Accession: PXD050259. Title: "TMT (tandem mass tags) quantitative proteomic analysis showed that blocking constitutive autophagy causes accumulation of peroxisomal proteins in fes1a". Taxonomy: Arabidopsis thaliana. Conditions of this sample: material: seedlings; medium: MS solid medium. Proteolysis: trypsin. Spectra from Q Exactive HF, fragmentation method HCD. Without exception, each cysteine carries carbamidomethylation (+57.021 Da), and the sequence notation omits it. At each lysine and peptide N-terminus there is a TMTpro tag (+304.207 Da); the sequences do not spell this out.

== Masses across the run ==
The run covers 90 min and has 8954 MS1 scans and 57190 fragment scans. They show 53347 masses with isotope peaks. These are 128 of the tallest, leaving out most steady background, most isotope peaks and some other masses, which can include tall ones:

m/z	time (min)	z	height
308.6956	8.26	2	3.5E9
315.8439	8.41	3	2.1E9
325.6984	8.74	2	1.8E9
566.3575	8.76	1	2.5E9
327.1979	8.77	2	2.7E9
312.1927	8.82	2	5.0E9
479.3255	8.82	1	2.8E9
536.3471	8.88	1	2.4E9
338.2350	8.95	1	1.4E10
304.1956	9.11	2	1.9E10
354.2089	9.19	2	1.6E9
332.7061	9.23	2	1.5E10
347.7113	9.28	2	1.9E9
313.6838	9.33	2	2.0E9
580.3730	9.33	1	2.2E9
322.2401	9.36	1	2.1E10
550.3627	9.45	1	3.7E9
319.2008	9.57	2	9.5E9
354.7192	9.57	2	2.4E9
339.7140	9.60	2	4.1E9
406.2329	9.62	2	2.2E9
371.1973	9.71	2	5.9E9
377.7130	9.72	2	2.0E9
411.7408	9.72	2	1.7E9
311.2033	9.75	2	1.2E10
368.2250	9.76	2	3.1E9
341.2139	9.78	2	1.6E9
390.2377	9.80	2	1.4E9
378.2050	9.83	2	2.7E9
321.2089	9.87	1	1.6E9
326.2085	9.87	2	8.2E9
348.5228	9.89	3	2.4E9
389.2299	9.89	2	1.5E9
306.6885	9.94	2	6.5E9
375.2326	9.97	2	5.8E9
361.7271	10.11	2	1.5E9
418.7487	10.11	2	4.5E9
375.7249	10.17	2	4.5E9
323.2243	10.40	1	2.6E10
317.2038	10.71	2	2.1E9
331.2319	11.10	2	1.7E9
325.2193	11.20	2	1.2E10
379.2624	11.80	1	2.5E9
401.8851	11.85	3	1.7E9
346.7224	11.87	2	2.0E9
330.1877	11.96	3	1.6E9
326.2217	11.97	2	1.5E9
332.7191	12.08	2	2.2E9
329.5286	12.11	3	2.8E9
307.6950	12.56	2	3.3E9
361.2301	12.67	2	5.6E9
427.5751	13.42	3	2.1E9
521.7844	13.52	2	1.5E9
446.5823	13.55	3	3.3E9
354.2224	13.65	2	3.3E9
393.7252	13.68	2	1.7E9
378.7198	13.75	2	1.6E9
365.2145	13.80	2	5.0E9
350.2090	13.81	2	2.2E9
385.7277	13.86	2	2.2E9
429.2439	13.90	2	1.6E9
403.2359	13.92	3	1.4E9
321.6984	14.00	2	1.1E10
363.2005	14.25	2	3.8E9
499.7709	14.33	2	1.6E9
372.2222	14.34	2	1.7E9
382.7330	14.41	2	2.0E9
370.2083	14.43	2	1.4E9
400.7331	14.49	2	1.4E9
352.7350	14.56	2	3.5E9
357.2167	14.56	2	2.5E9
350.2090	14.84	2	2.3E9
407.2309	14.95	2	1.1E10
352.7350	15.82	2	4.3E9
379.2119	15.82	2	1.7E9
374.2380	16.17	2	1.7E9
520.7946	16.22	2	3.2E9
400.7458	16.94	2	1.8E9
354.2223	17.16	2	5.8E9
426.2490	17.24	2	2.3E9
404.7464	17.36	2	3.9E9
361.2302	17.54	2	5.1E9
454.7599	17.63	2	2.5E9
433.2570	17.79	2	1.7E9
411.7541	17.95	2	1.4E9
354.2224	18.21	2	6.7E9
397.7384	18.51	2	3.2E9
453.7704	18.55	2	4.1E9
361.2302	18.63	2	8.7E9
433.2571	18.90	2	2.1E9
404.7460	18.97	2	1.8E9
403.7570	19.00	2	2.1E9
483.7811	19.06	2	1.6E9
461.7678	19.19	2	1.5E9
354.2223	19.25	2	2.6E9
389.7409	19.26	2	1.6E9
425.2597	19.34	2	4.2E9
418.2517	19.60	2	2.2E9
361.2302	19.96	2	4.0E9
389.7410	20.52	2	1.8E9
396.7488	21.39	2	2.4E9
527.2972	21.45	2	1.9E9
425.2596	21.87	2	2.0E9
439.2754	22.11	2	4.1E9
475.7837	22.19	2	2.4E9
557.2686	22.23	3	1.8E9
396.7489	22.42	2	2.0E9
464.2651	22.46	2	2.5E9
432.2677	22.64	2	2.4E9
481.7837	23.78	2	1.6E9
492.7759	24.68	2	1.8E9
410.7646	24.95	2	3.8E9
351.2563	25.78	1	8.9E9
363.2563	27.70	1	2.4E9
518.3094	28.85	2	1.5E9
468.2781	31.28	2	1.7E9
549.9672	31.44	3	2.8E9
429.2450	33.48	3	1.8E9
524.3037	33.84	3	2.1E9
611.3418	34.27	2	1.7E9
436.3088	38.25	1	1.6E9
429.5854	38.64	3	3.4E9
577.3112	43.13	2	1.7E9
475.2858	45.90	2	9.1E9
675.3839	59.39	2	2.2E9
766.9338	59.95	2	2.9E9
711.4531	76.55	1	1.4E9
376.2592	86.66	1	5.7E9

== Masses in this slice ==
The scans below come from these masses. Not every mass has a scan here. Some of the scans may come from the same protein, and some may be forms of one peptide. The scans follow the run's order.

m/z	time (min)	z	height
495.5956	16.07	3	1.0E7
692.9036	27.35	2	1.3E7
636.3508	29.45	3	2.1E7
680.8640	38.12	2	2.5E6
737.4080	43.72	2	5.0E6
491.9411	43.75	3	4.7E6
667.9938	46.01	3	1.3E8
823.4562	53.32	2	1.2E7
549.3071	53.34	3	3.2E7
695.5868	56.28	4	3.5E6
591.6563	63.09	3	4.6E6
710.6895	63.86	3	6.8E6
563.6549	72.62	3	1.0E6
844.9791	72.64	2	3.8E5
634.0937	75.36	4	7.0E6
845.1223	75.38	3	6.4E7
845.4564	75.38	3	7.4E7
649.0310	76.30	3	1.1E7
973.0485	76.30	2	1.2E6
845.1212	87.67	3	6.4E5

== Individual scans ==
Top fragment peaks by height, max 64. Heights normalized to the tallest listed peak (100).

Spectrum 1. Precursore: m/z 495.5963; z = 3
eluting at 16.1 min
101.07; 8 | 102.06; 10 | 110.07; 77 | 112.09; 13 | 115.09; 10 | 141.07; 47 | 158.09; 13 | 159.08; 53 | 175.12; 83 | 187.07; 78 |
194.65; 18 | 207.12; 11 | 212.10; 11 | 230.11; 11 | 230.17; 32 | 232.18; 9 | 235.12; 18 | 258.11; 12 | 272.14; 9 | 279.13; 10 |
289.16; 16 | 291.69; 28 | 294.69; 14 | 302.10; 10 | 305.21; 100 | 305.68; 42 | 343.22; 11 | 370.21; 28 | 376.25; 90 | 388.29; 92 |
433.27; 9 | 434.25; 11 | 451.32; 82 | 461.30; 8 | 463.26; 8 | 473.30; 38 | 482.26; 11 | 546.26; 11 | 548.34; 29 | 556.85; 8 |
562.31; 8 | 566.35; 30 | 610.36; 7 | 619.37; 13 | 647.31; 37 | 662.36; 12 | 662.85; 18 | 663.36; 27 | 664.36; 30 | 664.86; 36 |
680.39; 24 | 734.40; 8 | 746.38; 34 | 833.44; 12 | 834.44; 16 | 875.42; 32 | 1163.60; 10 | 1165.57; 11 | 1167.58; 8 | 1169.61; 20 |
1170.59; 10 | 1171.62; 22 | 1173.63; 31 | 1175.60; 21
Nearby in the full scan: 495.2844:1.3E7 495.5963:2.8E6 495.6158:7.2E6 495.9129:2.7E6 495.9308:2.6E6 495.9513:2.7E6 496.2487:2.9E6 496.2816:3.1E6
Top hit: APHEVTQENR 99%
From: Exportin-2 (CAS, Q9ZPY7)
Identified fragments:
101.07; 8 <immonium Q> | 102.06; 10 <immonium E> | 110.07; 77 <immonium H> | 112.09; 13 <immonium R-NH3> | 115.09; 10 <unknown> | 141.07; 47 <unknown> | 158.09; 13 <y1-NH3+> | 159.08; 53 <unknown> | 175.12; 83 <y1+> | 187.07; 78 <unknown> |
194.65; 18 <unknown> | 207.12; 11 <unknown> | 212.10; 11 <unknown> | 230.11; 11 <unknown> | 230.17; 32 <unknown> | 232.18; 9 <unknown> | 235.12; 18 <unknown> | 258.11; 12 <unknown> | 272.14; 9 <y2-NH3+> | 279.13; 10 <unknown> |
289.16; 16 <y2+> | 291.69; 28 <unknown> | 294.69; 14 <unknown> | 302.10; 10 <unknown> | 305.21; 100 <tag ion> | 305.68; 42 <b3++> | 343.22; 11 <unknown> | 370.21; 28 <b4++> | 376.25; 90 <b1+> | 388.29; 92 <unknown> |
433.27; 9 <unknown> | 434.25; 11 <unknown> | 451.32; 82 <unknown> | 461.30; 8 <unknown> | 463.26; 8 <unknown> | 473.30; 38 <b2+> | 482.26; 11 <unknown> | 546.26; 11 <y4+> | 548.34; 29 <unknown> | 556.85; 8 <unknown> |
562.31; 8 <unknown> | 566.35; 30 <unknown> | 610.36; 7 <b3+> | 619.37; 13 <unknown> | 647.31; 37 <y5+> | 662.36; 12 <unknown> | 662.85; 18 <unknown> | 663.36; 27 <unknown> | 664.36; 30 <unknown> | 664.86; 36 <unknown> |
680.39; 24 <unknown> | 734.40; 8 <unknown> | 746.38; 34 <y6+> | 833.44; 12 <unknown> | 834.44; 16 <unknown> | 875.42; 32 <y7+> | 1163.60; 10 <unknown> | 1165.57; 11 <unknown> | 1167.58; 8 <unknown> | 1169.61; 20 <unknown> |
1170.59; 10 <unknown> | 1171.62; 22 <unknown> | 1173.63; 31 <unknown> | 1175.60; 21 <unknown>

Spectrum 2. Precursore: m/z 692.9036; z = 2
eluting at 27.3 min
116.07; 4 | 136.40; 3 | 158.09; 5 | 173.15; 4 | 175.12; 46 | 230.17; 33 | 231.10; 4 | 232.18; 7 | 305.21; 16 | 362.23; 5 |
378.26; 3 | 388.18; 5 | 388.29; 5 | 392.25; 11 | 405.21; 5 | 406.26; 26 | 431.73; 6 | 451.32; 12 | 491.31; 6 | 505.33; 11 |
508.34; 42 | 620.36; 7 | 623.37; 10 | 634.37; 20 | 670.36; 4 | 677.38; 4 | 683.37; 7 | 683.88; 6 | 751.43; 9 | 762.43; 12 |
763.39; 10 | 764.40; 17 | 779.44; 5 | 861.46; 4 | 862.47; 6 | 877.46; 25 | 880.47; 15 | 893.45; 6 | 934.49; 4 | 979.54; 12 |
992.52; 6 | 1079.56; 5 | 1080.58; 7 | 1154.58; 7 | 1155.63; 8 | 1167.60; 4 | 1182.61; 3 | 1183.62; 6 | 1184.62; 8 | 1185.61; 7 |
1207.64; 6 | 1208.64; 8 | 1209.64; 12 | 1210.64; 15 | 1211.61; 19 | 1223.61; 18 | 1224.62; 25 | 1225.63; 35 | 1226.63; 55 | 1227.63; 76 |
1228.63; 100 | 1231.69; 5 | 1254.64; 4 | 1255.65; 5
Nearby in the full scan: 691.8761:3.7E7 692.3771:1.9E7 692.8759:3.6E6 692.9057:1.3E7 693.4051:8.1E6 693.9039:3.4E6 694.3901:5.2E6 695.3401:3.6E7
Top hit: TVEQDGK 99%
From: Ras-related protein RABD2b (RABD2B, Q9FPJ4) (or a close relative)
Identified fragments:
116.07; 4 <unknown> | 136.40; 3 <unknown> | 158.09; 5 <unknown> | 173.15; 4 <unknown> | 175.12; 46 <unknown> | 230.17; 33 <unknown> | 231.10; 4 <unknown> | 232.18; 7 <unknown> | 305.21; 16 <tag ion> | 362.23; 5 <unknown> |
378.26; 3 <a1+> | 388.18; 5 <unknown> | 388.29; 5 <unknown> | 392.25; 11 <unknown> | 405.21; 5 <unknown> | 406.26; 26 <b1+> | 431.73; 6 <y5-H2O++> | 451.32; 12 <y1+> | 491.31; 6 <y2-NH3+> | 505.33; 11 <b2+> |
508.34; 42 <y2+> | 620.36; 7 <unknown> | 623.37; 10 <y3+> | 634.37; 20 <b3+> | 670.36; 4 <unknown> | 677.38; 4 <unknown> | 683.37; 7 <unknown> | 683.88; 6 <unknown> | 751.43; 9 <y4+> | 762.43; 12 <b4+> |
763.39; 10 <unknown> | 764.40; 17 <unknown> | 779.44; 5 <unknown> | 861.46; 4 <unknown> | 862.47; 6 <unknown> | 877.46; 25 <b5+> | 880.47; 15 <y5+> | 893.45; 6 <unknown> | 934.49; 4 <unknown> | 979.54; 12 <y6+> |
992.52; 6 <unknown> | 1079.56; 5 <unknown> | 1080.58; 7 <unknown> | 1154.58; 7 <unknown> | 1155.63; 8 <unknown> | 1167.60; 4 <unknown> | 1182.61; 3 <unknown> | 1183.62; 6 <unknown> | 1184.62; 8 <unknown> | 1185.61; 7 <unknown> |
1207.64; 6 <unknown> | 1208.64; 8 <unknown> | 1209.64; 12 <unknown> | 1210.64; 15 <unknown> | 1211.61; 19 <unknown> | 1223.61; 18 <unknown> | 1224.62; 25 <unknown> | 1225.63; 35 <unknown> | 1226.63; 55 <unknown> | 1227.63; 76 <unknown> |
1228.63; 100 <unknown> | 1231.69; 5 <unknown> | 1254.64; 4 <unknown> | 1255.65; 5 <unknown>

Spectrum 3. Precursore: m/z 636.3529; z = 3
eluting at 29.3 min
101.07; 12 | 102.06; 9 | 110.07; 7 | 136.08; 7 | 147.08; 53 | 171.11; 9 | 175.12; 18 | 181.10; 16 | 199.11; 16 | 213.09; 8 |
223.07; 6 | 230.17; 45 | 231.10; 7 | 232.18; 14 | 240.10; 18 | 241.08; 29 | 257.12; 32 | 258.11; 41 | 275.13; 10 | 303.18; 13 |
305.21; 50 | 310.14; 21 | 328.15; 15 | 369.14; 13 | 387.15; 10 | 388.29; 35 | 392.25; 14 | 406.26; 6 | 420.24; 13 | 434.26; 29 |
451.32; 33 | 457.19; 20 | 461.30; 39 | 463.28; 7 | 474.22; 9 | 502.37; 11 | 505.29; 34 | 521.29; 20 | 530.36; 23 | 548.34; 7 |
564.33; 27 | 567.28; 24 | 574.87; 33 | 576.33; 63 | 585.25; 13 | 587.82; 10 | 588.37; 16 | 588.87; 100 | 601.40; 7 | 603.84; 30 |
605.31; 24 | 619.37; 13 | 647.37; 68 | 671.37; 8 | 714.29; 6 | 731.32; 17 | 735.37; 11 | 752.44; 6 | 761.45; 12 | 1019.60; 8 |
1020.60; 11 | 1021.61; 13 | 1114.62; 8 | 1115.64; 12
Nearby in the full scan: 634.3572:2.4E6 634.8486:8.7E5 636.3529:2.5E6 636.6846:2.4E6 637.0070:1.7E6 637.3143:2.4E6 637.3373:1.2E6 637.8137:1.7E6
Top hit: EAAAPKPTEEQQ 99%
From: 14-3-3-like protein GF14 omega (GRF2, Q01525)
Identified fragments:
101.07; 12 <immonium Q> | 102.06; 9 <immonium E> | 110.07; 7 <unknown> | 136.08; 7 <unknown> | 147.08; 53 <y1+> | 171.11; 9 <unknown> | 175.12; 18 <unknown> | 181.10; 16 <unknown> | 199.11; 16 <unknown> | 213.09; 8 <unknown> |
223.07; 6 <unknown> | 230.17; 45 <unknown> | 231.10; 7 <unknown> | 232.18; 14 <unknown> | 240.10; 18 <unknown> | 241.08; 29 <unknown> | 257.12; 32 <y2-H2O+> | 258.11; 41 <y2-NH3+> | 275.13; 10 <y2+> | 303.18; 13 <unknown> |
305.21; 50 <tag ion> | 310.14; 21 <int PTE-H2O> | 328.15; 15 <int PTE> | 369.14; 13 <unknown> | 387.15; 10 <y3-NH3+> | 388.29; 35 <unknown> | 392.25; 14 <unknown> | 406.26; 6 <a1+> | 420.24; 13 <unknown> | 434.26; 29 <b1+> |
451.32; 33 <unknown> | 457.19; 20 <int PTEE> | 461.30; 39 <unknown> | 463.28; 7 <unknown> | 474.22; 9 <unknown> | 502.37; 11 <unknown> | 505.29; 34 <b2+> | 521.29; 20 <unknown> | 530.36; 23 <unknown> | 548.34; 7 <a3+> |
564.33; 27 <unknown> | 567.28; 24 <unknown> | 574.87; 33 <unknown> | 576.33; 63 <b3+> | 585.25; 13 <int PTEEQ> | 587.82; 10 <unknown> | 588.37; 16 <unknown> | 588.87; 100 <b6++> | 601.40; 7 <int APK> | 603.84; 30 <unknown> |
605.31; 24 <unknown> | 619.37; 13 <a4+> | 647.37; 68 <b4+> | 671.37; 8 <unknown> | 714.29; 6 <y6-NH3+> | 731.32; 17 <y6+> | 735.37; 11 <unknown> | 752.44; 6 <b9++> | 761.45; 12 <unknown> | 1019.60; 8 <unknown> |
1020.60; 11 <unknown> | 1021.61; 13 <unknown> | 1114.62; 8 <unknown> | 1115.64; 12 <unknown>

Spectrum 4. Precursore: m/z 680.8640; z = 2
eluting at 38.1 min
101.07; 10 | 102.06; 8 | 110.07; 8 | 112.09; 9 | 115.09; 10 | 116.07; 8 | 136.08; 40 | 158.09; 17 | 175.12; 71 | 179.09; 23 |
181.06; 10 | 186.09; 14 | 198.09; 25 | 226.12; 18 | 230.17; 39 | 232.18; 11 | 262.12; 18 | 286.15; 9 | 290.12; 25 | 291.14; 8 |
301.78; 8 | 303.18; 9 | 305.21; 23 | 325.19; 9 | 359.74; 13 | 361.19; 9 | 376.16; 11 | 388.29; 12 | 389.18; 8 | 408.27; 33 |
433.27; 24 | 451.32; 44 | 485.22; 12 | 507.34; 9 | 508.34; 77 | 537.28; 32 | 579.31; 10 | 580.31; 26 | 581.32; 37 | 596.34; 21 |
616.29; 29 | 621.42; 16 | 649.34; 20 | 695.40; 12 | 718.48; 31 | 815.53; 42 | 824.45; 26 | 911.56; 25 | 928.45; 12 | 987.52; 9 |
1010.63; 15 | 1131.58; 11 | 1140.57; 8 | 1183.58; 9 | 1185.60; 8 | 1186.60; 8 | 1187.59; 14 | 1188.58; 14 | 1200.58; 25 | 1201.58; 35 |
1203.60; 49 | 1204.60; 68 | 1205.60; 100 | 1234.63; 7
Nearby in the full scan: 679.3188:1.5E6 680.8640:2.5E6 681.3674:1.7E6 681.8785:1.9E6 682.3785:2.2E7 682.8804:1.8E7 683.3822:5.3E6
Top hit: QYVEYAQR 99%
From: Protein-S-isoprenylcysteine O-methyltransferase B (ICMTB, Q93W54)
Identified fragments:
101.07; 10 <immonium Q> | 102.06; 8 <immonium E> | 110.07; 8 <unknown> | 112.09; 9 <immonium R-NH3> | 115.09; 10 <unknown> | 116.07; 8 <unknown> | 136.08; 40 <immonium Y> | 158.09; 17 <y1-NH3+> | 175.12; 71 <y1+> | 179.09; 23 <unknown> |
181.06; 10 <unknown> | 186.09; 14 <unknown> | 198.09; 25 <unknown> | 226.12; 18 <unknown> | 230.17; 39 <unknown> | 232.18; 11 <unknown> | 262.12; 18 <unknown> | 286.15; 9 <y2-NH3+> | 290.12; 25 <unknown> | 291.14; 8 <unknown> |
301.78; 8 <unknown> | 303.18; 9 <y2+> | 305.21; 23 <tag ion> | 325.19; 9 <unknown> | 359.74; 13 <unknown> | 361.19; 9 <unknown> | 376.16; 11 <unknown> | 388.29; 12 <unknown> | 389.18; 8 <unknown> | 408.27; 33 <unknown> |
433.27; 24 <b1+> | 451.32; 44 <unknown> | 485.22; 12 <unknown> | 507.34; 9 <unknown> | 508.34; 77 <unknown> | 537.28; 32 <y4+> | 579.31; 10 <b2-NH3+> | 580.31; 26 <unknown> | 581.32; 37 <unknown> | 596.34; 21 <b2+> |
616.29; 29 <unknown> | 621.42; 16 <unknown> | 649.34; 20 <unknown> | 695.40; 12 <b3+> | 718.48; 31 <unknown> | 815.53; 42 <unknown> | 824.45; 26 <b4+> | 911.56; 25 <unknown> | 928.45; 12 <y7+> | 987.52; 9 <unknown> |
1010.63; 15 <unknown> | 1131.58; 11 <unknown> | 1140.57; 8 <unknown> | 1183.58; 9 <unknown> | 1185.60; 8 <unknown> | 1186.60; 8 <b7+> | 1187.59; 14 <unknown> | 1188.58; 14 <unknown> | 1200.58; 25 <unknown> | 1201.58; 35 <unknown> |
1203.60; 49 <unknown> | 1204.60; 68 <unknown> | 1205.60; 100 <unknown> | 1234.63; 7 <unknown>

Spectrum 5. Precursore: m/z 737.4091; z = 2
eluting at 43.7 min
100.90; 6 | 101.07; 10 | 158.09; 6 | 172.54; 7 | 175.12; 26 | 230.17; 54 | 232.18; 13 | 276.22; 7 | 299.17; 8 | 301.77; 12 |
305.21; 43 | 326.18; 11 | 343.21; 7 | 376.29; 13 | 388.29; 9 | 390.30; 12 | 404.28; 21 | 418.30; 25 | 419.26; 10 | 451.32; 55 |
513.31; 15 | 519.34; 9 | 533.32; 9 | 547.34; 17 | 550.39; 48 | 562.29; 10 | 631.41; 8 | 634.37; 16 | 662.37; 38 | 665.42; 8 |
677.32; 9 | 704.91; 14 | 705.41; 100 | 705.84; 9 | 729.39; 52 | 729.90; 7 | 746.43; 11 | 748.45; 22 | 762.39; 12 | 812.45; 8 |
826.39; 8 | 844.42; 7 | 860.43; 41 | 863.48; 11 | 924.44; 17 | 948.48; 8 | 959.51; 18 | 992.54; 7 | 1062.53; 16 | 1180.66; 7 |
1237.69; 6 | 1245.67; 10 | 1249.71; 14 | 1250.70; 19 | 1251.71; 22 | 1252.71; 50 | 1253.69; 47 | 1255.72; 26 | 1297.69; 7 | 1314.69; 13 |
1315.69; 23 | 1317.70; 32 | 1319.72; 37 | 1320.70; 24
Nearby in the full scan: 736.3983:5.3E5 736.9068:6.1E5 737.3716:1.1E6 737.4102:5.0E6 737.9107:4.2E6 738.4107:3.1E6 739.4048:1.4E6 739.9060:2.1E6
Top hit: LEDM(ox)DVK 99%
From: 4-hydroxy-3-methylbut-2-enyl diphosphate reductase, chloroplastic (ISPH, Q94B35)
Identified fragments:
100.90; 6 <unknown> | 101.07; 10 <unknown> | 158.09; 6 <unknown> | 172.54; 7 <unknown> | 175.12; 26 <unknown> | 230.17; 54 <unknown> | 232.18; 13 <unknown> | 276.22; 7 <unknown> | 299.17; 8 <unknown> | 301.77; 12 <unknown> |
305.21; 43 <tag ion> | 326.18; 11 <unknown> | 343.21; 7 <unknown> | 376.29; 13 <unknown> | 388.29; 9 <unknown> | 390.30; 12 <a1+> | 404.28; 21 <unknown> | 418.30; 25 <b1+> | 419.26; 10 <unknown> | 451.32; 55 <y1+> |
513.31; 15 <unknown> | 519.34; 9 <a2+> | 533.32; 9 <unknown> | 547.34; 17 <b2+> | 550.39; 48 <y2+> | 562.29; 10 <unknown> | 631.41; 8 <unknown> | 634.37; 16 <a3+> | 662.37; 38 <b3+> | 665.42; 8 <y3+> |
677.32; 9 <unknown> | 704.91; 14 <unknown> | 705.41; 100 <p-CH4SO++> | 705.84; 9 <unknown> | 729.39; 52 <unknown> | 729.90; 7 <unknown> | 746.43; 11 <unknown> | 748.45; 22 <y4-CH4SO+> | 762.39; 12 <unknown> | 812.45; 8 <y4+> |
826.39; 8 <unknown> | 844.42; 7 <unknown> | 860.43; 41 <b5-CH4SO+> | 863.48; 11 <y5-CH4SO+> | 924.44; 17 <b5+> | 948.48; 8 <unknown> | 959.51; 18 <unknown> | 992.54; 7 <unknown> | 1062.53; 16 <unknown> | 1180.66; 7 <unknown> |
1237.69; 6 <unknown> | 1245.67; 10 <unknown> | 1249.71; 14 <unknown> | 1250.70; 19 <unknown> | 1251.71; 22 <unknown> | 1252.71; 50 <unknown> | 1253.69; 47 <unknown> | 1255.72; 26 <unknown> | 1297.69; 7 <unknown> | 1314.69; 13 <unknown> |
1315.69; 23 <unknown> | 1317.70; 32 <unknown> | 1319.72; 37 <unknown> | 1320.70; 24 <unknown>
Looks chimeric with: NLVDSEAVPAR/2 at m/z 737.91, with 175.12 [y1+], 343.21 [y3+], 513.31 [y5+], 631.41 [b3+], 729.39 [y7+], 746.43 [b4+], 844.42 [y8+]

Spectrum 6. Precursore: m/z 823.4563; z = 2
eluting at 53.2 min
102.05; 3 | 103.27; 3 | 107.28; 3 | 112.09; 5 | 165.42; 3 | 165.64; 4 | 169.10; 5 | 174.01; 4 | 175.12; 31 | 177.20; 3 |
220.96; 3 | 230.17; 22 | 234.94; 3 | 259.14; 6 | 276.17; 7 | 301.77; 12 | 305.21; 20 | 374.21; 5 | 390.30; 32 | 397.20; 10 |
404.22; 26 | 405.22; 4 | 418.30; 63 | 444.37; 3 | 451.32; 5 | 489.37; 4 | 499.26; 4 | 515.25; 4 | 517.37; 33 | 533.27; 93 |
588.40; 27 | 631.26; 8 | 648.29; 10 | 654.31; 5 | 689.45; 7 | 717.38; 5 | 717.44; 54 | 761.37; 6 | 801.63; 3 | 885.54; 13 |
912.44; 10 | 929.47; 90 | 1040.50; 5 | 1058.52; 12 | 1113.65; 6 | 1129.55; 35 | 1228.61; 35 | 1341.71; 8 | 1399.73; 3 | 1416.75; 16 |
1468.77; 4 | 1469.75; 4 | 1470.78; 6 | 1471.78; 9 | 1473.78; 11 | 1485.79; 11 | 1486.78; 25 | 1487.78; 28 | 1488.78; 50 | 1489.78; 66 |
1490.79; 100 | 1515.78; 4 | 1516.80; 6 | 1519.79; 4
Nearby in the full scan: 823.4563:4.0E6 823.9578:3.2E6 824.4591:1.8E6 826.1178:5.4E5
Top hit: LVAEPAIDEQTR 99%
From: Exportin-2 (CAS, Q9ZPY7)
Identified fragments:
102.05; 3 <immonium E> | 103.27; 3 <unknown> | 107.28; 3 <unknown> | 112.09; 5 <immonium R-NH3> | 165.42; 3 <unknown> | 165.64; 4 <unknown> | 169.10; 5 <int PA> | 174.01; 4 <unknown> | 175.12; 31 <y1+> | 177.20; 3 <unknown> |
220.96; 3 <unknown> | 230.17; 22 <unknown> | 234.94; 3 <unknown> | 259.14; 6 <y2-NH3+> | 276.17; 7 <y2+> | 301.77; 12 <unknown> | 305.21; 20 <tag ion> | 374.21; 5 <unknown> | 390.30; 32 <a1+> | 397.20; 10 <int VAEP> |
404.22; 26 <y3+> | 405.22; 4 <unknown> | 418.30; 63 <b1+> | 444.37; 3 <unknown> | 451.32; 5 <unknown> | 489.37; 4 <a2+> | 499.26; 4 <unknown> | 515.25; 4 <y4-H2O+> | 517.37; 33 <b2+> | 533.27; 93 <y4+> |
588.40; 27 <b3+> | 631.26; 8 <y5-NH3+> | 648.29; 10 <y5+> | 654.31; 5 <int PAIDEQ> | 689.45; 7 <a4+> | 717.38; 5 <unknown> | 717.44; 54 <b4+> | 761.37; 6 <y6+> | 801.63; 3 <unknown> | 885.54; 13 <b6+> |
912.44; 10 <y8-NH3+> | 929.47; 90 <y8+> | 1040.50; 5 <y9-H2O+> | 1058.52; 12 <y9+> | 1113.65; 6 <b8+> | 1129.55; 35 <y10+> | 1228.61; 35 <y11+> | 1341.71; 8 <unknown> | 1399.73; 3 <unknown> | 1416.75; 16 <unknown> |
1468.77; 4 <unknown> | 1469.75; 4 <unknown> | 1470.78; 6 <unknown> | 1471.78; 9 <b11+> | 1473.78; 11 <unknown> | 1485.79; 11 <unknown> | 1486.78; 25 <unknown> | 1487.78; 28 <unknown> | 1488.78; 50 <unknown> | 1489.78; 66 <unknown> |
1490.79; 100 <unknown> | 1515.78; 4 <unknown> | 1516.80; 6 <unknown> | 1519.79; 4 <unknown>

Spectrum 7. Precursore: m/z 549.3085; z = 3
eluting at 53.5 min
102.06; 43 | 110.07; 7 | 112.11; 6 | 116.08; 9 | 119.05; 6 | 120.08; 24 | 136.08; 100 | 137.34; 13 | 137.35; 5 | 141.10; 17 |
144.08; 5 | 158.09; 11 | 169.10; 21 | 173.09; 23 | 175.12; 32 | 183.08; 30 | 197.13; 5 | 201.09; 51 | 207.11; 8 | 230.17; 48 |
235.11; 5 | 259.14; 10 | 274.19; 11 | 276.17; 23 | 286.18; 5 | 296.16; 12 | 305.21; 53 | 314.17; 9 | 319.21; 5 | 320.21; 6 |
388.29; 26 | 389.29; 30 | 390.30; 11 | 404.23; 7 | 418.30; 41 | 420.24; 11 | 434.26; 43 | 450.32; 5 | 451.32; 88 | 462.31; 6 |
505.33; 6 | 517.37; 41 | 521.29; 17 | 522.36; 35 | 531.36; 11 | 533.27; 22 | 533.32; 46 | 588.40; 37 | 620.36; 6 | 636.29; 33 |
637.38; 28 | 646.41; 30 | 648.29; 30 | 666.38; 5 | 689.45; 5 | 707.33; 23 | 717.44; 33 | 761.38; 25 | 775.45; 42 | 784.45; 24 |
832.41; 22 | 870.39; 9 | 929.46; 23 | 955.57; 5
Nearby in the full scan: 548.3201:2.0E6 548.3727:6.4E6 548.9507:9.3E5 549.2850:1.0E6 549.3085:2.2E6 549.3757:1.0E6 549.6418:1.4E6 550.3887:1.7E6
The same neutral mass as scan 6, at another charge and at about the same time. The peaks in common include scan 6's b4+, y1+, y2+, y3+, y4+, y5+, y6+ and y8+.
Top hit: LVAEPAIDEQTR 99%
From: Exportin-2 (CAS, Q9ZPY7)
Identified fragments:
102.06; 43 <immonium E> | 110.07; 7 <unknown> | 112.11; 6 <unknown> | 116.08; 9 <unknown> | 119.05; 6 <unknown> | 120.08; 24 <unknown> | 136.08; 100 <unknown> | 137.34; 13 <unknown> | 137.35; 5 <unknown> | 141.10; 17 <unknown> |
144.08; 5 <unknown> | 158.09; 11 <y1-NH3+> | 169.10; 21 <unknown> | 173.09; 23 <unknown> | 175.12; 32 <y1+> | 183.08; 30 <unknown> | 197.13; 5 <unknown> | 201.09; 51 <unknown> | 207.11; 8 <unknown> | 230.17; 48 <unknown> |
235.11; 5 <unknown> | 259.14; 10 <y2-NH3+> | 274.19; 11 <unknown> | 276.17; 23 <y2+> | 286.18; 5 <unknown> | 296.16; 12 <unknown> | 305.21; 53 <tag ion> | 314.17; 9 <unknown> | 319.21; 5 <unknown> | 320.21; 6 <unknown> |
388.29; 26 <unknown> | 389.29; 30 <unknown> | 390.30; 11 <a1+> | 404.23; 7 <y3+> | 418.30; 41 <b1+> | 420.24; 11 <unknown> | 434.26; 43 <unknown> | 450.32; 5 <unknown> | 451.32; 88 <unknown> | 462.31; 6 <unknown> |
505.33; 6 <unknown> | 517.37; 41 <b2+> | 521.29; 17 <unknown> | 522.36; 35 <unknown> | 531.36; 11 <unknown> | 533.27; 22 <y4+> | 533.32; 46 <unknown> | 588.40; 37 <b3+> | 620.36; 6 <unknown> | 636.29; 33 <unknown> |
637.38; 28 <unknown> | 646.41; 30 <unknown> | 648.29; 30 <y5+> | 666.38; 5 <unknown> | 689.45; 5 <a4+> | 707.33; 23 <unknown> | 717.44; 33 <b4+> | 761.38; 25 <y6+> | 775.45; 42 <unknown> | 784.45; 24 <unknown> |
832.41; 22 <y7+> | 870.39; 9 <unknown> | 929.46; 23 <y8+> | 955.57; 5 <unknown>

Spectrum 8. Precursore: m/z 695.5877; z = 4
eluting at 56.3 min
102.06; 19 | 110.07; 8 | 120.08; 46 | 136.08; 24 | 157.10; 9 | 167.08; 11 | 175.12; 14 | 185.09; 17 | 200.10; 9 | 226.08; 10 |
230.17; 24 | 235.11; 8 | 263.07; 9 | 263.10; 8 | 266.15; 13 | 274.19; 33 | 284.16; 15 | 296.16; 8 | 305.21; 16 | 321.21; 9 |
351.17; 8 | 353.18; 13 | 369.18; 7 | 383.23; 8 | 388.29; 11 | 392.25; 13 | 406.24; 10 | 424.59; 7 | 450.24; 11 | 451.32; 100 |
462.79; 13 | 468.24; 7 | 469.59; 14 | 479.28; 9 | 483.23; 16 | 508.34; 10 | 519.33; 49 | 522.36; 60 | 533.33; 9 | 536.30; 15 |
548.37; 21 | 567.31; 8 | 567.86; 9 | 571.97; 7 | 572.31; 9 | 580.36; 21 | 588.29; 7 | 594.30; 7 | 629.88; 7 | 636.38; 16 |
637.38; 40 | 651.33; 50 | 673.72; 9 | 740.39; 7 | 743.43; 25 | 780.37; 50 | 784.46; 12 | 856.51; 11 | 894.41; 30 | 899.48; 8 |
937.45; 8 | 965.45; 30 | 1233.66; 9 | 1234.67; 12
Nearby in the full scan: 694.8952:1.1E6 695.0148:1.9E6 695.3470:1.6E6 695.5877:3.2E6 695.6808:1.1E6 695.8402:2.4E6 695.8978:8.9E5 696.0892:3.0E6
Top hit: SSGDENAPSPSVVM(ox)DSDFDAK 99%
From: 4-hydroxy-3-methylbut-2-enyl diphosphate reductase, chloroplastic (ISPH, Q94B35)
Identified fragments:
102.06; 19 <immonium E> | 110.07; 8 <unknown> | 120.08; 46 <immonium F> | 136.08; 24 <unknown> | 157.10; 9 <int PS-CO> | 167.08; 11 <int PS-H2O> | 175.12; 14 <unknown> | 185.09; 17 <int PS> | 200.10; 9 <unknown> | 226.08; 10 <unknown> |
230.17; 24 <unknown> | 235.11; 8 <int DF-CO> | 263.07; 9 <int M(ox)D> | 263.10; 8 <int DF> | 266.15; 13 <int PSV-H2O> | 274.19; 33 <unknown> | 284.16; 15 <int PSV> | 296.16; 8 <unknown> | 305.21; 16 <tag ion> | 321.21; 9 <unknown> |
351.17; 8 <unknown> | 353.18; 13 <int APSP> | 369.18; 7 <int PSPS> | 383.23; 8 <int PSVV> | 388.29; 11 <unknown> | 392.25; 13 <b1+> | 406.24; 10 <unknown> | 424.59; 7 <unknown> | 450.24; 11 <unknown> | 451.32; 100 <y1+> |
462.79; 13 <unknown> | 468.24; 7 <int PSPSV> | 469.59; 14 <unknown> | 479.28; 9 <b2+> | 483.23; 16 <unknown> | 508.34; 10 <unknown> | 519.33; 49 <unknown> | 522.36; 60 <y2+> | 533.33; 9 <unknown> | 536.30; 15 <b3+> |
548.37; 21 <unknown> | 567.31; 8 <int PSPSVV> | 567.86; 9 <unknown> | 571.97; 7 <unknown> | 572.31; 9 <unknown> | 580.36; 21 <unknown> | 588.29; 7 <unknown> | 594.30; 7 <unknown> | 629.88; 7 <unknown> | 636.38; 16 <unknown> |
637.38; 40 <y3+> | 651.33; 50 <b4+> | 673.72; 9 <unknown> | 740.39; 7 <unknown> | 743.43; 25 <unknown> | 780.37; 50 <b5+> | 784.46; 12 <y4+> | 856.51; 11 <unknown> | 894.41; 30 <b6+> | 899.48; 8 <y5+> |
937.45; 8 <a7+> | 965.45; 30 <b7+> | 1233.66; 9 <unknown> | 1234.67; 12 <unknown>

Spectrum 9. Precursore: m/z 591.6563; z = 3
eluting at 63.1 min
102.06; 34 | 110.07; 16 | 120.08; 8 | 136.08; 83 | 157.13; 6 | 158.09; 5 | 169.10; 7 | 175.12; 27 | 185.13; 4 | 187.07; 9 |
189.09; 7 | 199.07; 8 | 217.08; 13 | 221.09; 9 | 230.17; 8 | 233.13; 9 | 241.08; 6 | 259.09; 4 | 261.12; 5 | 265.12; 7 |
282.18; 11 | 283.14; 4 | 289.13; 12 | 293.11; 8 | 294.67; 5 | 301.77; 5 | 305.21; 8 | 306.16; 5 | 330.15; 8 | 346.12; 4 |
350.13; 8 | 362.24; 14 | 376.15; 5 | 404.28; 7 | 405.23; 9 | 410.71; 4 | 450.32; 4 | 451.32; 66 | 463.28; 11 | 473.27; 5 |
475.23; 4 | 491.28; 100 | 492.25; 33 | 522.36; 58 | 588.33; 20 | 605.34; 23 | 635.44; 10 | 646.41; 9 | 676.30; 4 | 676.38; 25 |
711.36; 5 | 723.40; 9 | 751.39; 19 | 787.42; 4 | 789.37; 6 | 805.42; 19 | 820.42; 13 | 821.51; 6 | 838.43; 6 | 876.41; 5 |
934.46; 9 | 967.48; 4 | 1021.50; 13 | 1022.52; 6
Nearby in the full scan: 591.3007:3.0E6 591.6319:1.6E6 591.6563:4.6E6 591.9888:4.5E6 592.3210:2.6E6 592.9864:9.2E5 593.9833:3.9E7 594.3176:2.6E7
Top hit: VLEHIDDIETQR selected as M+1 25%; VEASM(ox)YVWRRR 10%; something else 65%
More than one peptide fits the precursor and some of the fragments.
From: Pumilio homolog 4 (APUM4, Q9SS47), if the peptide is right
Identified fragments, assuming the first:
102.06; 34 <immonium E> | 110.07; 16 <immonium H> | 120.08; 8 <unknown> | 136.08; 83 <unknown> | 157.13; 6 <unknown> | 158.09; 5 <y1-NH3+> | 169.10; 7 <unknown> | 175.12; 27 <y1+> | 185.13; 4 <unknown> | 187.07; 9 <unknown> |
189.09; 7 <unknown> | 199.07; 8 <unknown> | 217.08; 13 <unknown> | 221.09; 9 <unknown> | 230.17; 8 <unknown> | 233.13; 9 <unknown> | 241.08; 6 <unknown> | 259.09; 4 <unknown> | 261.12; 5 <unknown> | 265.12; 7 <unknown> |
282.18; 11 <unknown> | 283.14; 4 <unknown> | 289.13; 12 <unknown> | 293.11; 8 <unknown> | 294.67; 5 <unknown> | 301.77; 5 <unknown> | 305.21; 8 <tag ion> | 306.16; 5 <unknown> | 330.15; 8 <unknown> | 346.12; 4 <unknown> |
350.13; 8 <unknown> | 362.24; 14 <unknown> | 376.15; 5 <unknown> | 404.28; 7 <b1+> | 405.23; 9 <unknown> | 410.71; 4 <unknown> | 450.32; 4 <unknown> | 451.32; 66 <unknown> | 463.28; 11 <unknown> | 473.27; 5 <unknown> |
475.23; 4 <unknown> | 491.28; 100 <unknown> | 492.25; 33 <unknown> | 522.36; 58 <unknown> | 588.33; 20 <unknown> | 605.34; 23 <unknown> | 635.44; 10 <unknown> | 646.41; 9 <b3+> | 676.30; 4 <unknown> | 676.38; 25 <unknown> |
711.36; 5 <unknown> | 723.40; 9 <unknown> | 751.39; 19 <unknown> | 787.42; 4 <unknown> | 789.37; 6 <unknown> | 805.42; 19 <unknown> | 820.42; 13 <unknown> | 821.51; 6 <unknown> | 838.43; 6 <unknown> | 876.41; 5 <y7+> |
934.46; 9 <unknown> | 967.48; 4 <unknown> | 1021.50; 13 <unknown> | 1022.52; 6 <unknown>

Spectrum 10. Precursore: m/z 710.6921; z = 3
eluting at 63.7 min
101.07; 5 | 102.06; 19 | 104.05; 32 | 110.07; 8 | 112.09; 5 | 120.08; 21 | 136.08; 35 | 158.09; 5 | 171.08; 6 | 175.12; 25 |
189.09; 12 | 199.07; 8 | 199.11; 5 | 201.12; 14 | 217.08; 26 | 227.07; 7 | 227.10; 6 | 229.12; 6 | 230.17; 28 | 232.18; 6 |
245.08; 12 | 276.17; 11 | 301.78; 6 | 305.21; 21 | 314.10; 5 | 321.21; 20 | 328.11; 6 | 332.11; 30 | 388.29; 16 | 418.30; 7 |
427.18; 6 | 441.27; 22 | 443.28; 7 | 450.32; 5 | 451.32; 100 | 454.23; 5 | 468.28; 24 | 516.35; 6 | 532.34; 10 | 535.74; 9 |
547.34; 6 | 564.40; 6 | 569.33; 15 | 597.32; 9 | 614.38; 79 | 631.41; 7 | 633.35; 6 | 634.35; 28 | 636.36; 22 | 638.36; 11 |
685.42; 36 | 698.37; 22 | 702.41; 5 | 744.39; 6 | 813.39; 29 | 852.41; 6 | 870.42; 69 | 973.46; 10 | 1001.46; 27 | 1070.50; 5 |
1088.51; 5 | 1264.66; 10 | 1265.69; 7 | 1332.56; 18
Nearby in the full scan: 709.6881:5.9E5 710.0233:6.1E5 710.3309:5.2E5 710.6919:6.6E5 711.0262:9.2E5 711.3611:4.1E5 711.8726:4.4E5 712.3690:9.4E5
Top hit: YESGEEAMAFLM(ox)K 15%; YTENGMSEDLAYK selected as M+1 15%; YESGEEAM(ox)AFLMK 15%; something else 55%
From: Putative two-component response regulator ARR20 (ARR20, Q9LZJ8), if the peptide is right
Identified fragments, assuming the first:
101.07; 5 <unknown> | 102.06; 19 <immonium E> | 104.05; 32 <immonium M> | 110.07; 8 <unknown> | 112.09; 5 <unknown> | 120.08; 21 <immonium F> | 136.08; 35 <immonium Y> | 158.09; 5 <unknown> | 171.08; 6 <unknown> | 175.12; 25 <unknown> |
189.09; 12 <unknown> | 199.07; 8 <unknown> | 199.11; 5 <unknown> | 201.12; 14 <unknown> | 217.08; 26 <unknown> | 227.07; 7 <unknown> | 227.10; 6 <unknown> | 229.12; 6 <unknown> | 230.17; 28 <unknown> | 232.18; 6 <unknown> |
245.08; 12 <unknown> | 276.17; 11 <unknown> | 301.78; 6 <unknown> | 305.21; 21 <tag ion> | 314.10; 5 <unknown> | 321.21; 20 <unknown> | 328.11; 6 <unknown> | 332.11; 30 <unknown> | 388.29; 16 <unknown> | 418.30; 7 <unknown> |
427.18; 6 <unknown> | 441.27; 22 <unknown> | 443.28; 7 <unknown> | 450.32; 5 <unknown> | 451.32; 100 <y1+> | 454.23; 5 <unknown> | 468.28; 24 <b1+> | 516.35; 6 <unknown> | 532.34; 10 <unknown> | 535.74; 9 <unknown> |
547.34; 6 <unknown> | 564.40; 6 <unknown> | 569.33; 15 <a2+> | 597.32; 9 <b2+> | 614.38; 79 <unknown> | 631.41; 7 <unknown> | 633.35; 6 <unknown> | 634.35; 28 <unknown> | 636.36; 22 <unknown> | 638.36; 11 <unknown> |
685.42; 36 <unknown> | 698.37; 22 <unknown> | 702.41; 5 <unknown> | 744.39; 6 <unknown> | 813.39; 29 <unknown> | 852.41; 6 <b5-H2O+> | 870.42; 69 <b5+> | 973.46; 10 <unknown> | 1001.46; 27 <unknown> | 1070.50; 5 <b7+> |
1088.51; 5 <unknown> | 1264.66; 10 <unknown> | 1265.69; 7 <unknown> | 1332.56; 18 <unknown>

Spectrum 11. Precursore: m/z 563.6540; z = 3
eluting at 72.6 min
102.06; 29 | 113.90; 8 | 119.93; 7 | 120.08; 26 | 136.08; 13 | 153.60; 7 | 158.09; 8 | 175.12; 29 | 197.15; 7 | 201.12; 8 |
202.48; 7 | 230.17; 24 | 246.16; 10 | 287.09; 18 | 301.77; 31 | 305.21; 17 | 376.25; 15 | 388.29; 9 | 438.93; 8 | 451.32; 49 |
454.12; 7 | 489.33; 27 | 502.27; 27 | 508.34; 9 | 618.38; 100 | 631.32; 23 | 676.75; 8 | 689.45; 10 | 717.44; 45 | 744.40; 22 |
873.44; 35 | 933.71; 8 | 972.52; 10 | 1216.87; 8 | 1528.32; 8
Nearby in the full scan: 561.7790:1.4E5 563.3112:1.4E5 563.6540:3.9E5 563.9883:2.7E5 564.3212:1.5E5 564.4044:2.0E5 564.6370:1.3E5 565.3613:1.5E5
Top hit: ALEVVELEQQAR 99%
From: Pumilio homolog 4 (APUM4, Q9SS47)
Identified fragments:
102.06; 29 <immonium E> | 113.90; 8 <unknown> | 119.93; 7 <unknown> | 120.08; 26 <unknown> | 136.08; 13 <unknown> | 153.60; 7 <unknown> | 158.09; 8 <y1-NH3+> | 175.12; 29 <y1+> | 197.15; 7 <unknown> | 201.12; 8 <unknown> |
202.48; 7 <unknown> | 230.17; 24 <unknown> | 246.16; 10 <y2+> | 287.09; 18 <unknown> | 301.77; 31 <unknown> | 305.21; 17 <tag ion> | 376.25; 15 <b1+> | 388.29; 9 <unknown> | 438.93; 8 <unknown> | 451.32; 49 <unknown> |
454.12; 7 <unknown> | 489.33; 27 <b2+> | 502.27; 27 <y4+> | 508.34; 9 <unknown> | 618.38; 100 <b3+> | 631.32; 23 <y5+> | 676.75; 8 <unknown> | 689.45; 10 <a4+> | 717.44; 45 <b4+> | 744.40; 22 <y6+> |
873.44; 35 <y7+> | 933.71; 8 <unknown> | 972.52; 10 <unknown> | 1216.87; 8 <unknown> | 1528.32; 8 <unknown>

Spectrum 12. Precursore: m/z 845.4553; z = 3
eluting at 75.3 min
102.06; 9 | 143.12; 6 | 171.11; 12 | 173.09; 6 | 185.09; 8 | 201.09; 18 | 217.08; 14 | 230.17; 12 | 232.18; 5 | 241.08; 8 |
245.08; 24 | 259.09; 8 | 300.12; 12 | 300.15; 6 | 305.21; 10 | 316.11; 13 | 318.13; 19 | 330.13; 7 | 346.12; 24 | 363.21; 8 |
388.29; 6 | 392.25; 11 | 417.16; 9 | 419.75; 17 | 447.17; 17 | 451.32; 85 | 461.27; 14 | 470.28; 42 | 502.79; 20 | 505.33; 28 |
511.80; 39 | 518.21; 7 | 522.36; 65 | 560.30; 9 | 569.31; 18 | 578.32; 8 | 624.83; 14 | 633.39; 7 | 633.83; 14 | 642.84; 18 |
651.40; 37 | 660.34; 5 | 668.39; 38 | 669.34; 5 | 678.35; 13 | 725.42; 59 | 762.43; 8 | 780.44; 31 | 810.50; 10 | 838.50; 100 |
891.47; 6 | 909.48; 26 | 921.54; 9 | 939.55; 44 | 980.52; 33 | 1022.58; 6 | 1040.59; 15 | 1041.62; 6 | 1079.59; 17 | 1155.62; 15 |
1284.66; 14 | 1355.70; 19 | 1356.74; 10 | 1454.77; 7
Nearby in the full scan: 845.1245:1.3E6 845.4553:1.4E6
Top hit: SIYGLTTDEAVVAEEEAK selected as M+1 99%
From: Glutathione S-transferase F2 (GSTF2, P46422)
Identified fragments:
102.06; 9 <immonium E> | 143.12; 6 <int GL-CO> | 171.11; 12 <int GL> | 173.09; 6 <int EA-CO> | 185.09; 8 <unknown> | 201.09; 18 <int EA> | 217.08; 14 <int TD> | 230.17; 12 <unknown> | 232.18; 5 <unknown> | 241.08; 8 <int EE-H2O> |
245.08; 24 <int DE> | 259.09; 8 <int EE> | 300.12; 12 <int TTD-H2O> | 300.15; 6 <int EAV> | 305.21; 10 <tag ion> | 316.11; 13 <int DEA> | 318.13; 19 <int TTD> | 330.13; 7 <int AEE> | 346.12; 24 <int TDE> | 363.21; 8 <unknown> |
388.29; 6 <unknown> | 392.25; 11 <b1+> | 417.16; 9 <int TDEA> | 419.75; 17 <unknown> | 447.17; 17 <int TTDE> | 451.32; 85 <y1+> | 461.27; 14 <unknown> | 470.28; 42 <unknown> | 502.79; 20 <unknown> | 505.33; 28 <b2+> |
511.80; 39 <unknown> | 518.21; 7 <unknown> | 522.36; 65 <y2+> | 560.30; 9 <unknown> | 569.31; 18 <unknown> | 578.32; 8 <unknown> | 624.83; 14 <unknown> | 633.39; 7 <y3-H2O+> | 633.83; 14 <unknown> | 642.84; 18 <unknown> |
651.40; 37 <y3+> | 660.34; 5 <unknown> | 668.39; 38 <b3+> | 669.34; 5 <unknown> | 678.35; 13 <unknown> | 725.42; 59 <b4+> | 762.43; 8 <y4-H2O+> | 780.44; 31 <y4+> | 810.50; 10 <a5+> | 838.50; 100 <b5+> |
891.47; 6 <y5-H2O+> | 909.48; 26 <y5+> | 921.54; 9 <b6-H2O+> | 939.55; 44 <b6+> | 980.52; 33 <y6+> | 1022.58; 6 <b7-H2O+> | 1040.59; 15 <b7+> | 1041.62; 6 <unknown> | 1079.59; 17 <y7+> | 1155.62; 15 <b8+> |
1284.66; 14 <b9+> | 1355.70; 19 <b10+> | 1356.74; 10 <unknown> | 1454.77; 7 <b11+>

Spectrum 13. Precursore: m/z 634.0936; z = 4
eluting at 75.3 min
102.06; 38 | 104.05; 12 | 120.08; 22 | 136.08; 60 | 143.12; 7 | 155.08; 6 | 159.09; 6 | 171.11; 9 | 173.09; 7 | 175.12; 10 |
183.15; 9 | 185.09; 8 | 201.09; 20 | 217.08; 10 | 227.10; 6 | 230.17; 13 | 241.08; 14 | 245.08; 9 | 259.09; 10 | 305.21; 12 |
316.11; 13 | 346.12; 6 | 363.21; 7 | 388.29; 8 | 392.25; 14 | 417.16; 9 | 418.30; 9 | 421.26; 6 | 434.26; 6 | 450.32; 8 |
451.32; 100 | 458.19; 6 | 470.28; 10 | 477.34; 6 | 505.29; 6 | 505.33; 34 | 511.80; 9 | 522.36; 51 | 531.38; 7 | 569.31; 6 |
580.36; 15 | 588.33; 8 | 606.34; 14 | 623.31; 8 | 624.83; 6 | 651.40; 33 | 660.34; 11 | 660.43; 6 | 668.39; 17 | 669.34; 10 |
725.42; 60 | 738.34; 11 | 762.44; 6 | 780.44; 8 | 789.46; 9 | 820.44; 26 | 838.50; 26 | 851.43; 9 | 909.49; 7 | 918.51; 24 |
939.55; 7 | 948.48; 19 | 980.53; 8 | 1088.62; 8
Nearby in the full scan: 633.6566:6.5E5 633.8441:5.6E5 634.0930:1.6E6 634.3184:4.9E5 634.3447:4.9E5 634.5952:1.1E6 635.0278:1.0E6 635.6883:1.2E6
Top hit: SIYGLTTDEAVVAEEEAK 99%
From: Glutathione S-transferase F2 (GSTF2, P46422)
Identified fragments:
102.06; 38 <immonium E> | 104.05; 12 <unknown> | 120.08; 22 <unknown> | 136.08; 60 <immonium Y> | 143.12; 7 <int GL-CO> | 155.08; 6 <unknown> | 159.09; 6 <unknown> | 171.11; 9 <int GL> | 173.09; 7 <int EA-CO> | 175.12; 10 <unknown> |
183.15; 9 <unknown> | 185.09; 8 <unknown> | 201.09; 20 <int EA> | 217.08; 10 <int TD> | 227.10; 6 <unknown> | 230.17; 13 <unknown> | 241.08; 14 <int EE-H2O> | 245.08; 9 <int DE> | 259.09; 10 <int EE> | 305.21; 12 <tag ion> |
316.11; 13 <int DEA> | 346.12; 6 <int TDE> | 363.21; 7 <unknown> | 388.29; 8 <unknown> | 392.25; 14 <b1+> | 417.16; 9 <int TDEA> | 418.30; 9 <unknown> | 421.26; 6 <unknown> | 434.26; 6 <unknown> | 450.32; 8 <unknown> |
451.32; 100 <y1+> | 458.19; 6 <unknown> | 470.28; 10 <unknown> | 477.34; 6 <a2+> | 505.29; 6 <unknown> | 505.33; 34 <b2+> | 511.80; 9 <unknown> | 522.36; 51 <y2+> | 531.38; 7 <unknown> | 569.31; 6 <unknown> |
580.36; 15 <unknown> | 588.33; 8 <unknown> | 606.34; 14 <unknown> | 623.31; 8 <unknown> | 624.83; 6 <unknown> | 651.40; 33 <y3+> | 660.34; 11 <unknown> | 660.43; 6 <unknown> | 668.39; 17 <b3+> | 669.34; 10 <unknown> |
725.42; 60 <b4+> | 738.34; 11 <unknown> | 762.44; 6 <y4-H2O+> | 780.44; 8 <y4+> | 789.46; 9 <unknown> | 820.44; 26 <unknown> | 838.50; 26 <b5+> | 851.43; 9 <unknown> | 909.49; 7 <y5+> | 918.51; 24 <unknown> |
939.55; 7 <b6+> | 948.48; 19 <unknown> | 980.53; 8 <y6+> | 1088.62; 8 <unknown>
Looks chimeric with: IIEEEIGYAEK/3 at m/z 634.70, with 531.38 [b2+], 580.36 [y2+], 660.43 [b3+], 789.46 [b4+], 918.51 [b5+], 1088.62 [b7+]

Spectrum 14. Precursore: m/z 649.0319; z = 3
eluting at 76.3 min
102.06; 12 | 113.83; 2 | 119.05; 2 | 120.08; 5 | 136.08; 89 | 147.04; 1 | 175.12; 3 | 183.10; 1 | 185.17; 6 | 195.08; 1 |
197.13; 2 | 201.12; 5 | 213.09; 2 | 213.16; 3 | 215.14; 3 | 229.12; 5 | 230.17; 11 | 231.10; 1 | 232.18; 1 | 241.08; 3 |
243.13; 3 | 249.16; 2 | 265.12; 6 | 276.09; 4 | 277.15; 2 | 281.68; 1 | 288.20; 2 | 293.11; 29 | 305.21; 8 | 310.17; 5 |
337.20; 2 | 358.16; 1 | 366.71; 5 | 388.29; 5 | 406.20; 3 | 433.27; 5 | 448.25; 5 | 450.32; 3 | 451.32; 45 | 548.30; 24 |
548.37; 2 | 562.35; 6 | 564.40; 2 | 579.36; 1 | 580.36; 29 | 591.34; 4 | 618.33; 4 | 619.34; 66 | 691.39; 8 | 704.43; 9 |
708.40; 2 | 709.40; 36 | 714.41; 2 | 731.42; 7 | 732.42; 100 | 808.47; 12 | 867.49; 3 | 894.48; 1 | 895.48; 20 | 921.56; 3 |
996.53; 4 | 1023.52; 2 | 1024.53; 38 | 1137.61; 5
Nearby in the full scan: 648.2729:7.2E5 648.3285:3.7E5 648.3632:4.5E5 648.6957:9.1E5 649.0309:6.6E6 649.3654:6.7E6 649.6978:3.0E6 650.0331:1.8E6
Top hit: QDAIYELVEEK 99%
From: 4-hydroxy-3-methylbut-2-enyl diphosphate reductase, chloroplastic (ISPH, Q94B35)
Identified fragments:
102.06; 12 <immonium E> | 113.83; 2 <unknown> | 119.05; 2 <unknown> | 120.08; 5 <unknown> | 136.08; 89 <immonium Y> | 147.04; 1 <unknown> | 175.12; 3 <unknown> | 183.10; 1 <unknown> | 185.17; 6 <int LV-CO> | 195.08; 1 <unknown> |
197.13; 2 <unknown> | 201.12; 5 <int VE-CO> | 213.09; 2 <unknown> | 213.16; 3 <int LV> | 215.14; 3 <int EL-CO> | 229.12; 5 <int VE> | 230.17; 11 <unknown> | 231.10; 1 <unknown> | 232.18; 1 <unknown> | 241.08; 3 <unknown> |
243.13; 3 <int EL> | 249.16; 2 <int IY-CO> | 265.12; 6 <int YE-CO> | 276.09; 4 <unknown> | 277.15; 2 <int IY> | 281.68; 1 <y2-H2O++> | 288.20; 2 <unknown> | 293.11; 29 <int YE> | 305.21; 8 <tag ion> | 310.17; 5 <unknown> |
337.20; 2 <unknown> | 358.16; 1 <int VEE> | 366.71; 5 <unknown> | 388.29; 5 <unknown> | 406.20; 3 <int IYE> | 433.27; 5 <b1+> | 448.25; 5 <unknown> | 450.32; 3 <unknown> | 451.32; 45 <y1+> | 548.30; 24 <b2+> |
548.37; 2 <unknown> | 562.35; 6 <y2-H2O+> | 564.40; 2 <unknown> | 579.36; 1 <unknown> | 580.36; 29 <y2+> | 591.34; 4 <a3+> | 618.33; 4 <unknown> | 619.34; 66 <b3+> | 691.39; 8 <y3-H2O+> | 704.43; 9 <a4+> |
708.40; 2 <unknown> | 709.40; 36 <y3+> | 714.41; 2 <b4-H2O+> | 731.42; 7 <unknown> | 732.42; 100 <b4+> | 808.47; 12 <y4+> | 867.49; 3 <a5+> | 894.48; 1 <unknown> | 895.48; 20 <b5+> | 921.56; 3 <y5+> |
996.53; 4 <a6+> | 1023.52; 2 <unknown> | 1024.53; 38 <b6+> | 1137.61; 5 <b7+>

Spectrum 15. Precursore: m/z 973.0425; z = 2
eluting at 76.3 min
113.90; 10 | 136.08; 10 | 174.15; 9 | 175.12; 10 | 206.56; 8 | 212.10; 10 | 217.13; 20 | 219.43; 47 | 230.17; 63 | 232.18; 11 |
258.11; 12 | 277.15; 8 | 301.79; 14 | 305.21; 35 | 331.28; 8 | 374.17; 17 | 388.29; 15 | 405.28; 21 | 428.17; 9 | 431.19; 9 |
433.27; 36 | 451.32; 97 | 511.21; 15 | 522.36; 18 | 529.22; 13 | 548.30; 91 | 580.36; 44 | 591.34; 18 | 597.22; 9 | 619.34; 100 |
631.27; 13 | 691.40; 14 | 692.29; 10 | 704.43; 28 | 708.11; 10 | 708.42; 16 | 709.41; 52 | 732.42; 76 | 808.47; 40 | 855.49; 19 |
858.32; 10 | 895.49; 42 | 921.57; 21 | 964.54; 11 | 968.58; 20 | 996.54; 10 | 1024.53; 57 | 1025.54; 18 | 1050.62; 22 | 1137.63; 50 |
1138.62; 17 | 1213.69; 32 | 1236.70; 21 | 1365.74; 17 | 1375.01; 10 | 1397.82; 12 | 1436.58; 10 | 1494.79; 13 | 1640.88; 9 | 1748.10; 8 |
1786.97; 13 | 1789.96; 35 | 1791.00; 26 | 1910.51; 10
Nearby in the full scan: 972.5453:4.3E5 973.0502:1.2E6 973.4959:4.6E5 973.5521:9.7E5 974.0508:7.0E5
The same neutral mass as scan 14, at another charge and at about the same time. Recurring here: that scan's b3+, b4+, b5+, b6+, y1+, y2+, y3+ and y4+.
Top hit: QDAIYELVEEK 99%
From: 4-hydroxy-3-methylbut-2-enyl diphosphate reductase, chloroplastic (ISPH, Q94B35)
Identified fragments:
113.90; 10 <unknown> | 136.08; 10 <immonium Y> | 174.15; 9 <unknown> | 175.12; 10 <unknown> | 206.56; 8 <unknown> | 212.10; 10 <unknown> | 217.13; 20 <unknown> | 219.43; 47 <unknown> | 230.17; 63 <unknown> | 232.18; 11 <unknown> |
258.11; 12 <unknown> | 277.15; 8 <unknown> | 301.79; 14 <unknown> | 305.21; 35 <tag ion> | 331.28; 8 <unknown> | 374.17; 17 <unknown> | 388.29; 15 <unknown> | 405.28; 21 <a1+> | 428.17; 9 <unknown> | 431.19; 9 <unknown> |
433.27; 36 <b1+> | 451.32; 97 <y1+> | 511.21; 15 <unknown> | 522.36; 18 <unknown> | 529.22; 13 <unknown> | 548.30; 91 <b2+> | 580.36; 44 <y2+> | 591.34; 18 <a3+> | 597.22; 9 <unknown> | 619.34; 100 <b3+> |
631.27; 13 <unknown> | 691.40; 14 <y3-H2O+> | 692.29; 10 <unknown> | 704.43; 28 <a4+> | 708.11; 10 <unknown> | 708.42; 16 <unknown> | 709.41; 52 <y3+> | 732.42; 76 <b4+> | 808.47; 40 <y4+> | 855.49; 19 <unknown> |
858.32; 10 <unknown> | 895.49; 42 <b5+> | 921.57; 21 <unknown> | 964.54; 11 <unknown> | 968.58; 20 <unknown> | 996.54; 10 <a6+> | 1024.53; 57 <b6+> | 1025.54; 18 <unknown> | 1050.62; 22 <unknown> | 1137.63; 50 <unknown> |
1138.62; 17 <unknown> | 1213.69; 32 <unknown> | 1236.70; 21 <unknown> | 1365.74; 17 <unknown> | 1375.01; 10 <unknown> | 1397.82; 12 <unknown> | 1436.58; 10 <unknown> | 1494.79; 13 <unknown> | 1640.88; 9 <unknown> | 1748.10; 8 <unknown> |
1786.97; 13 <unknown> | 1789.96; 35 <unknown> | 1791.00; 26 <unknown> | 1910.51; 10 <unknown>

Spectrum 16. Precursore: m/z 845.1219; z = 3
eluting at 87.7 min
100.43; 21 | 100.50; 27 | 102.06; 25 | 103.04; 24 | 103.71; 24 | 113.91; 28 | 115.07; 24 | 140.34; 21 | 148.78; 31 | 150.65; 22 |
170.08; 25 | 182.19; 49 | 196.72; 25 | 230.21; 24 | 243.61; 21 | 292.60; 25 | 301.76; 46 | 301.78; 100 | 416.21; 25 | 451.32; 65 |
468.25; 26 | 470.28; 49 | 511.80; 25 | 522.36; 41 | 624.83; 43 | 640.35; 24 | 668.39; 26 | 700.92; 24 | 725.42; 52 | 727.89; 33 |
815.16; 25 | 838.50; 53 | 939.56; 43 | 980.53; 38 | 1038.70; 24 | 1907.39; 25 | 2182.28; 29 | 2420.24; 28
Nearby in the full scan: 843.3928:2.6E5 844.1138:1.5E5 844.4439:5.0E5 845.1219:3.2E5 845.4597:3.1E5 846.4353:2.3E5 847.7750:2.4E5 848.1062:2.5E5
The same neutral mass as scan 13, at another charge, but 12 min later. Recurring here: scan 13's b3+, b4+, b5+, b6+, y1+, y2+ and y6+.
Top hit: SIYGLTTDEAVVAEEEAK 90%
From: Glutathione S-transferase F2 (GSTF2, P46422)
Identified fragments:
100.43; 21 <unknown> | 100.50; 27 <unknown> | 102.06; 25 <immonium E> | 103.04; 24 <unknown> | 103.71; 24 <unknown> | 113.91; 28 <unknown> | 115.07; 24 <unknown> | 140.34; 21 <unknown> | 148.78; 31 <unknown> | 150.65; 22 <unknown> |
170.08; 25 <unknown> | 182.19; 49 <unknown> | 196.72; 25 <unknown> | 230.21; 24 <unknown> | 243.61; 21 <unknown> | 292.60; 25 <unknown> | 301.76; 46 <unknown> | 301.78; 100 <unknown> | 416.21; 25 <unknown> | 451.32; 65 <y1+> |
468.25; 26 <unknown> | 470.28; 49 <unknown> | 511.80; 25 <unknown> | 522.36; 41 <y2+> | 624.83; 43 <unknown> | 640.35; 24 <unknown> | 668.39; 26 <b3+> | 700.92; 24 <unknown> | 725.42; 52 <b4+> | 727.89; 33 <unknown> |
815.16; 25 <unknown> | 838.50; 53 <b5+> | 939.56; 43 <b6+> | 980.53; 38 <y6+> | 1038.70; 24 <unknown> | 1907.39; 25 <unknown> | 2182.28; 29 <unknown> | 2420.24; 28 <unknown>

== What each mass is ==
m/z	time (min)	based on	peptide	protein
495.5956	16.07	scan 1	APHEVTQENR	CAS
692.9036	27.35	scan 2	TVEQDGK	RABD2B (or a close relative)
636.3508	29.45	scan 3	EAAAPKPTEEQQ	GRF2
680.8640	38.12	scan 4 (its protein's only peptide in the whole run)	QYVEYAQR	ICMTB (rests on one peptide)
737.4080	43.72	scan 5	LEDM(ox)DVK	ISPH
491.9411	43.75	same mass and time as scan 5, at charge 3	LEDM(ox)DVK	ISPH
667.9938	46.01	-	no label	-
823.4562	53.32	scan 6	LVAEPAIDEQTR	CAS
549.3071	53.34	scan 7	LVAEPAIDEQTR	CAS
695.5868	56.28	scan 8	SSGDENAPSPSVVM(ox)DSDFDAK	ISPH
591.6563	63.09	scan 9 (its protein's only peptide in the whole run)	VLEHIDDIETQR selected as M+1 (only a guess)	APUM4, if the peptide is right (rests on one peptide)
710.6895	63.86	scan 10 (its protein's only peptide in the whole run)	YESGEEAMAFLM(ox)K (only a guess)	ARR20, if the peptide is right (rests on one peptide)
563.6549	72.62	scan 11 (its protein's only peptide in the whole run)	ALEVVELEQQAR	APUM4 (rests on one peptide)
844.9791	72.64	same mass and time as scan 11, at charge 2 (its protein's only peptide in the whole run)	ALEVVELEQQAR	APUM4 (rests on one peptide)
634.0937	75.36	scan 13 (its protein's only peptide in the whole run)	SIYGLTTDEAVVAEEEAK	GSTF2 (rests on one peptide)
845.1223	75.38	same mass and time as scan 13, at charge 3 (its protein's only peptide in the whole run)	SIYGLTTDEAVVAEEEAK	GSTF2 (rests on one peptide)
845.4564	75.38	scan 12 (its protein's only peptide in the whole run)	SIYGLTTDEAVVAEEEAK selected as M+1	GSTF2 (rests on one peptide)
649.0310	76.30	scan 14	QDAIYELVEEK	ISPH
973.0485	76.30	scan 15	QDAIYELVEEK	ISPH
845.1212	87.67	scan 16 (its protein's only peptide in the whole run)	SIYGLTTDEAVVAEEEAK	GSTF2 (rests on one peptide)

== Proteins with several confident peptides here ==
- Scans 1, 6 and 7: 2 peptides of Exportin-2 (CAS, Q9ZPY7). These scans cover residues 49-60 and 719-728 of its 972 residues.
- Scans 5, 8, 14 and 15: 3 peptides of 4-hydroxy-3-methylbut-2-enyl diphosphate reductase, chloroplastic (ISPH, Q94B35). These scans cover residues 40-60, 160-166 and 357-367 of its 466 residues.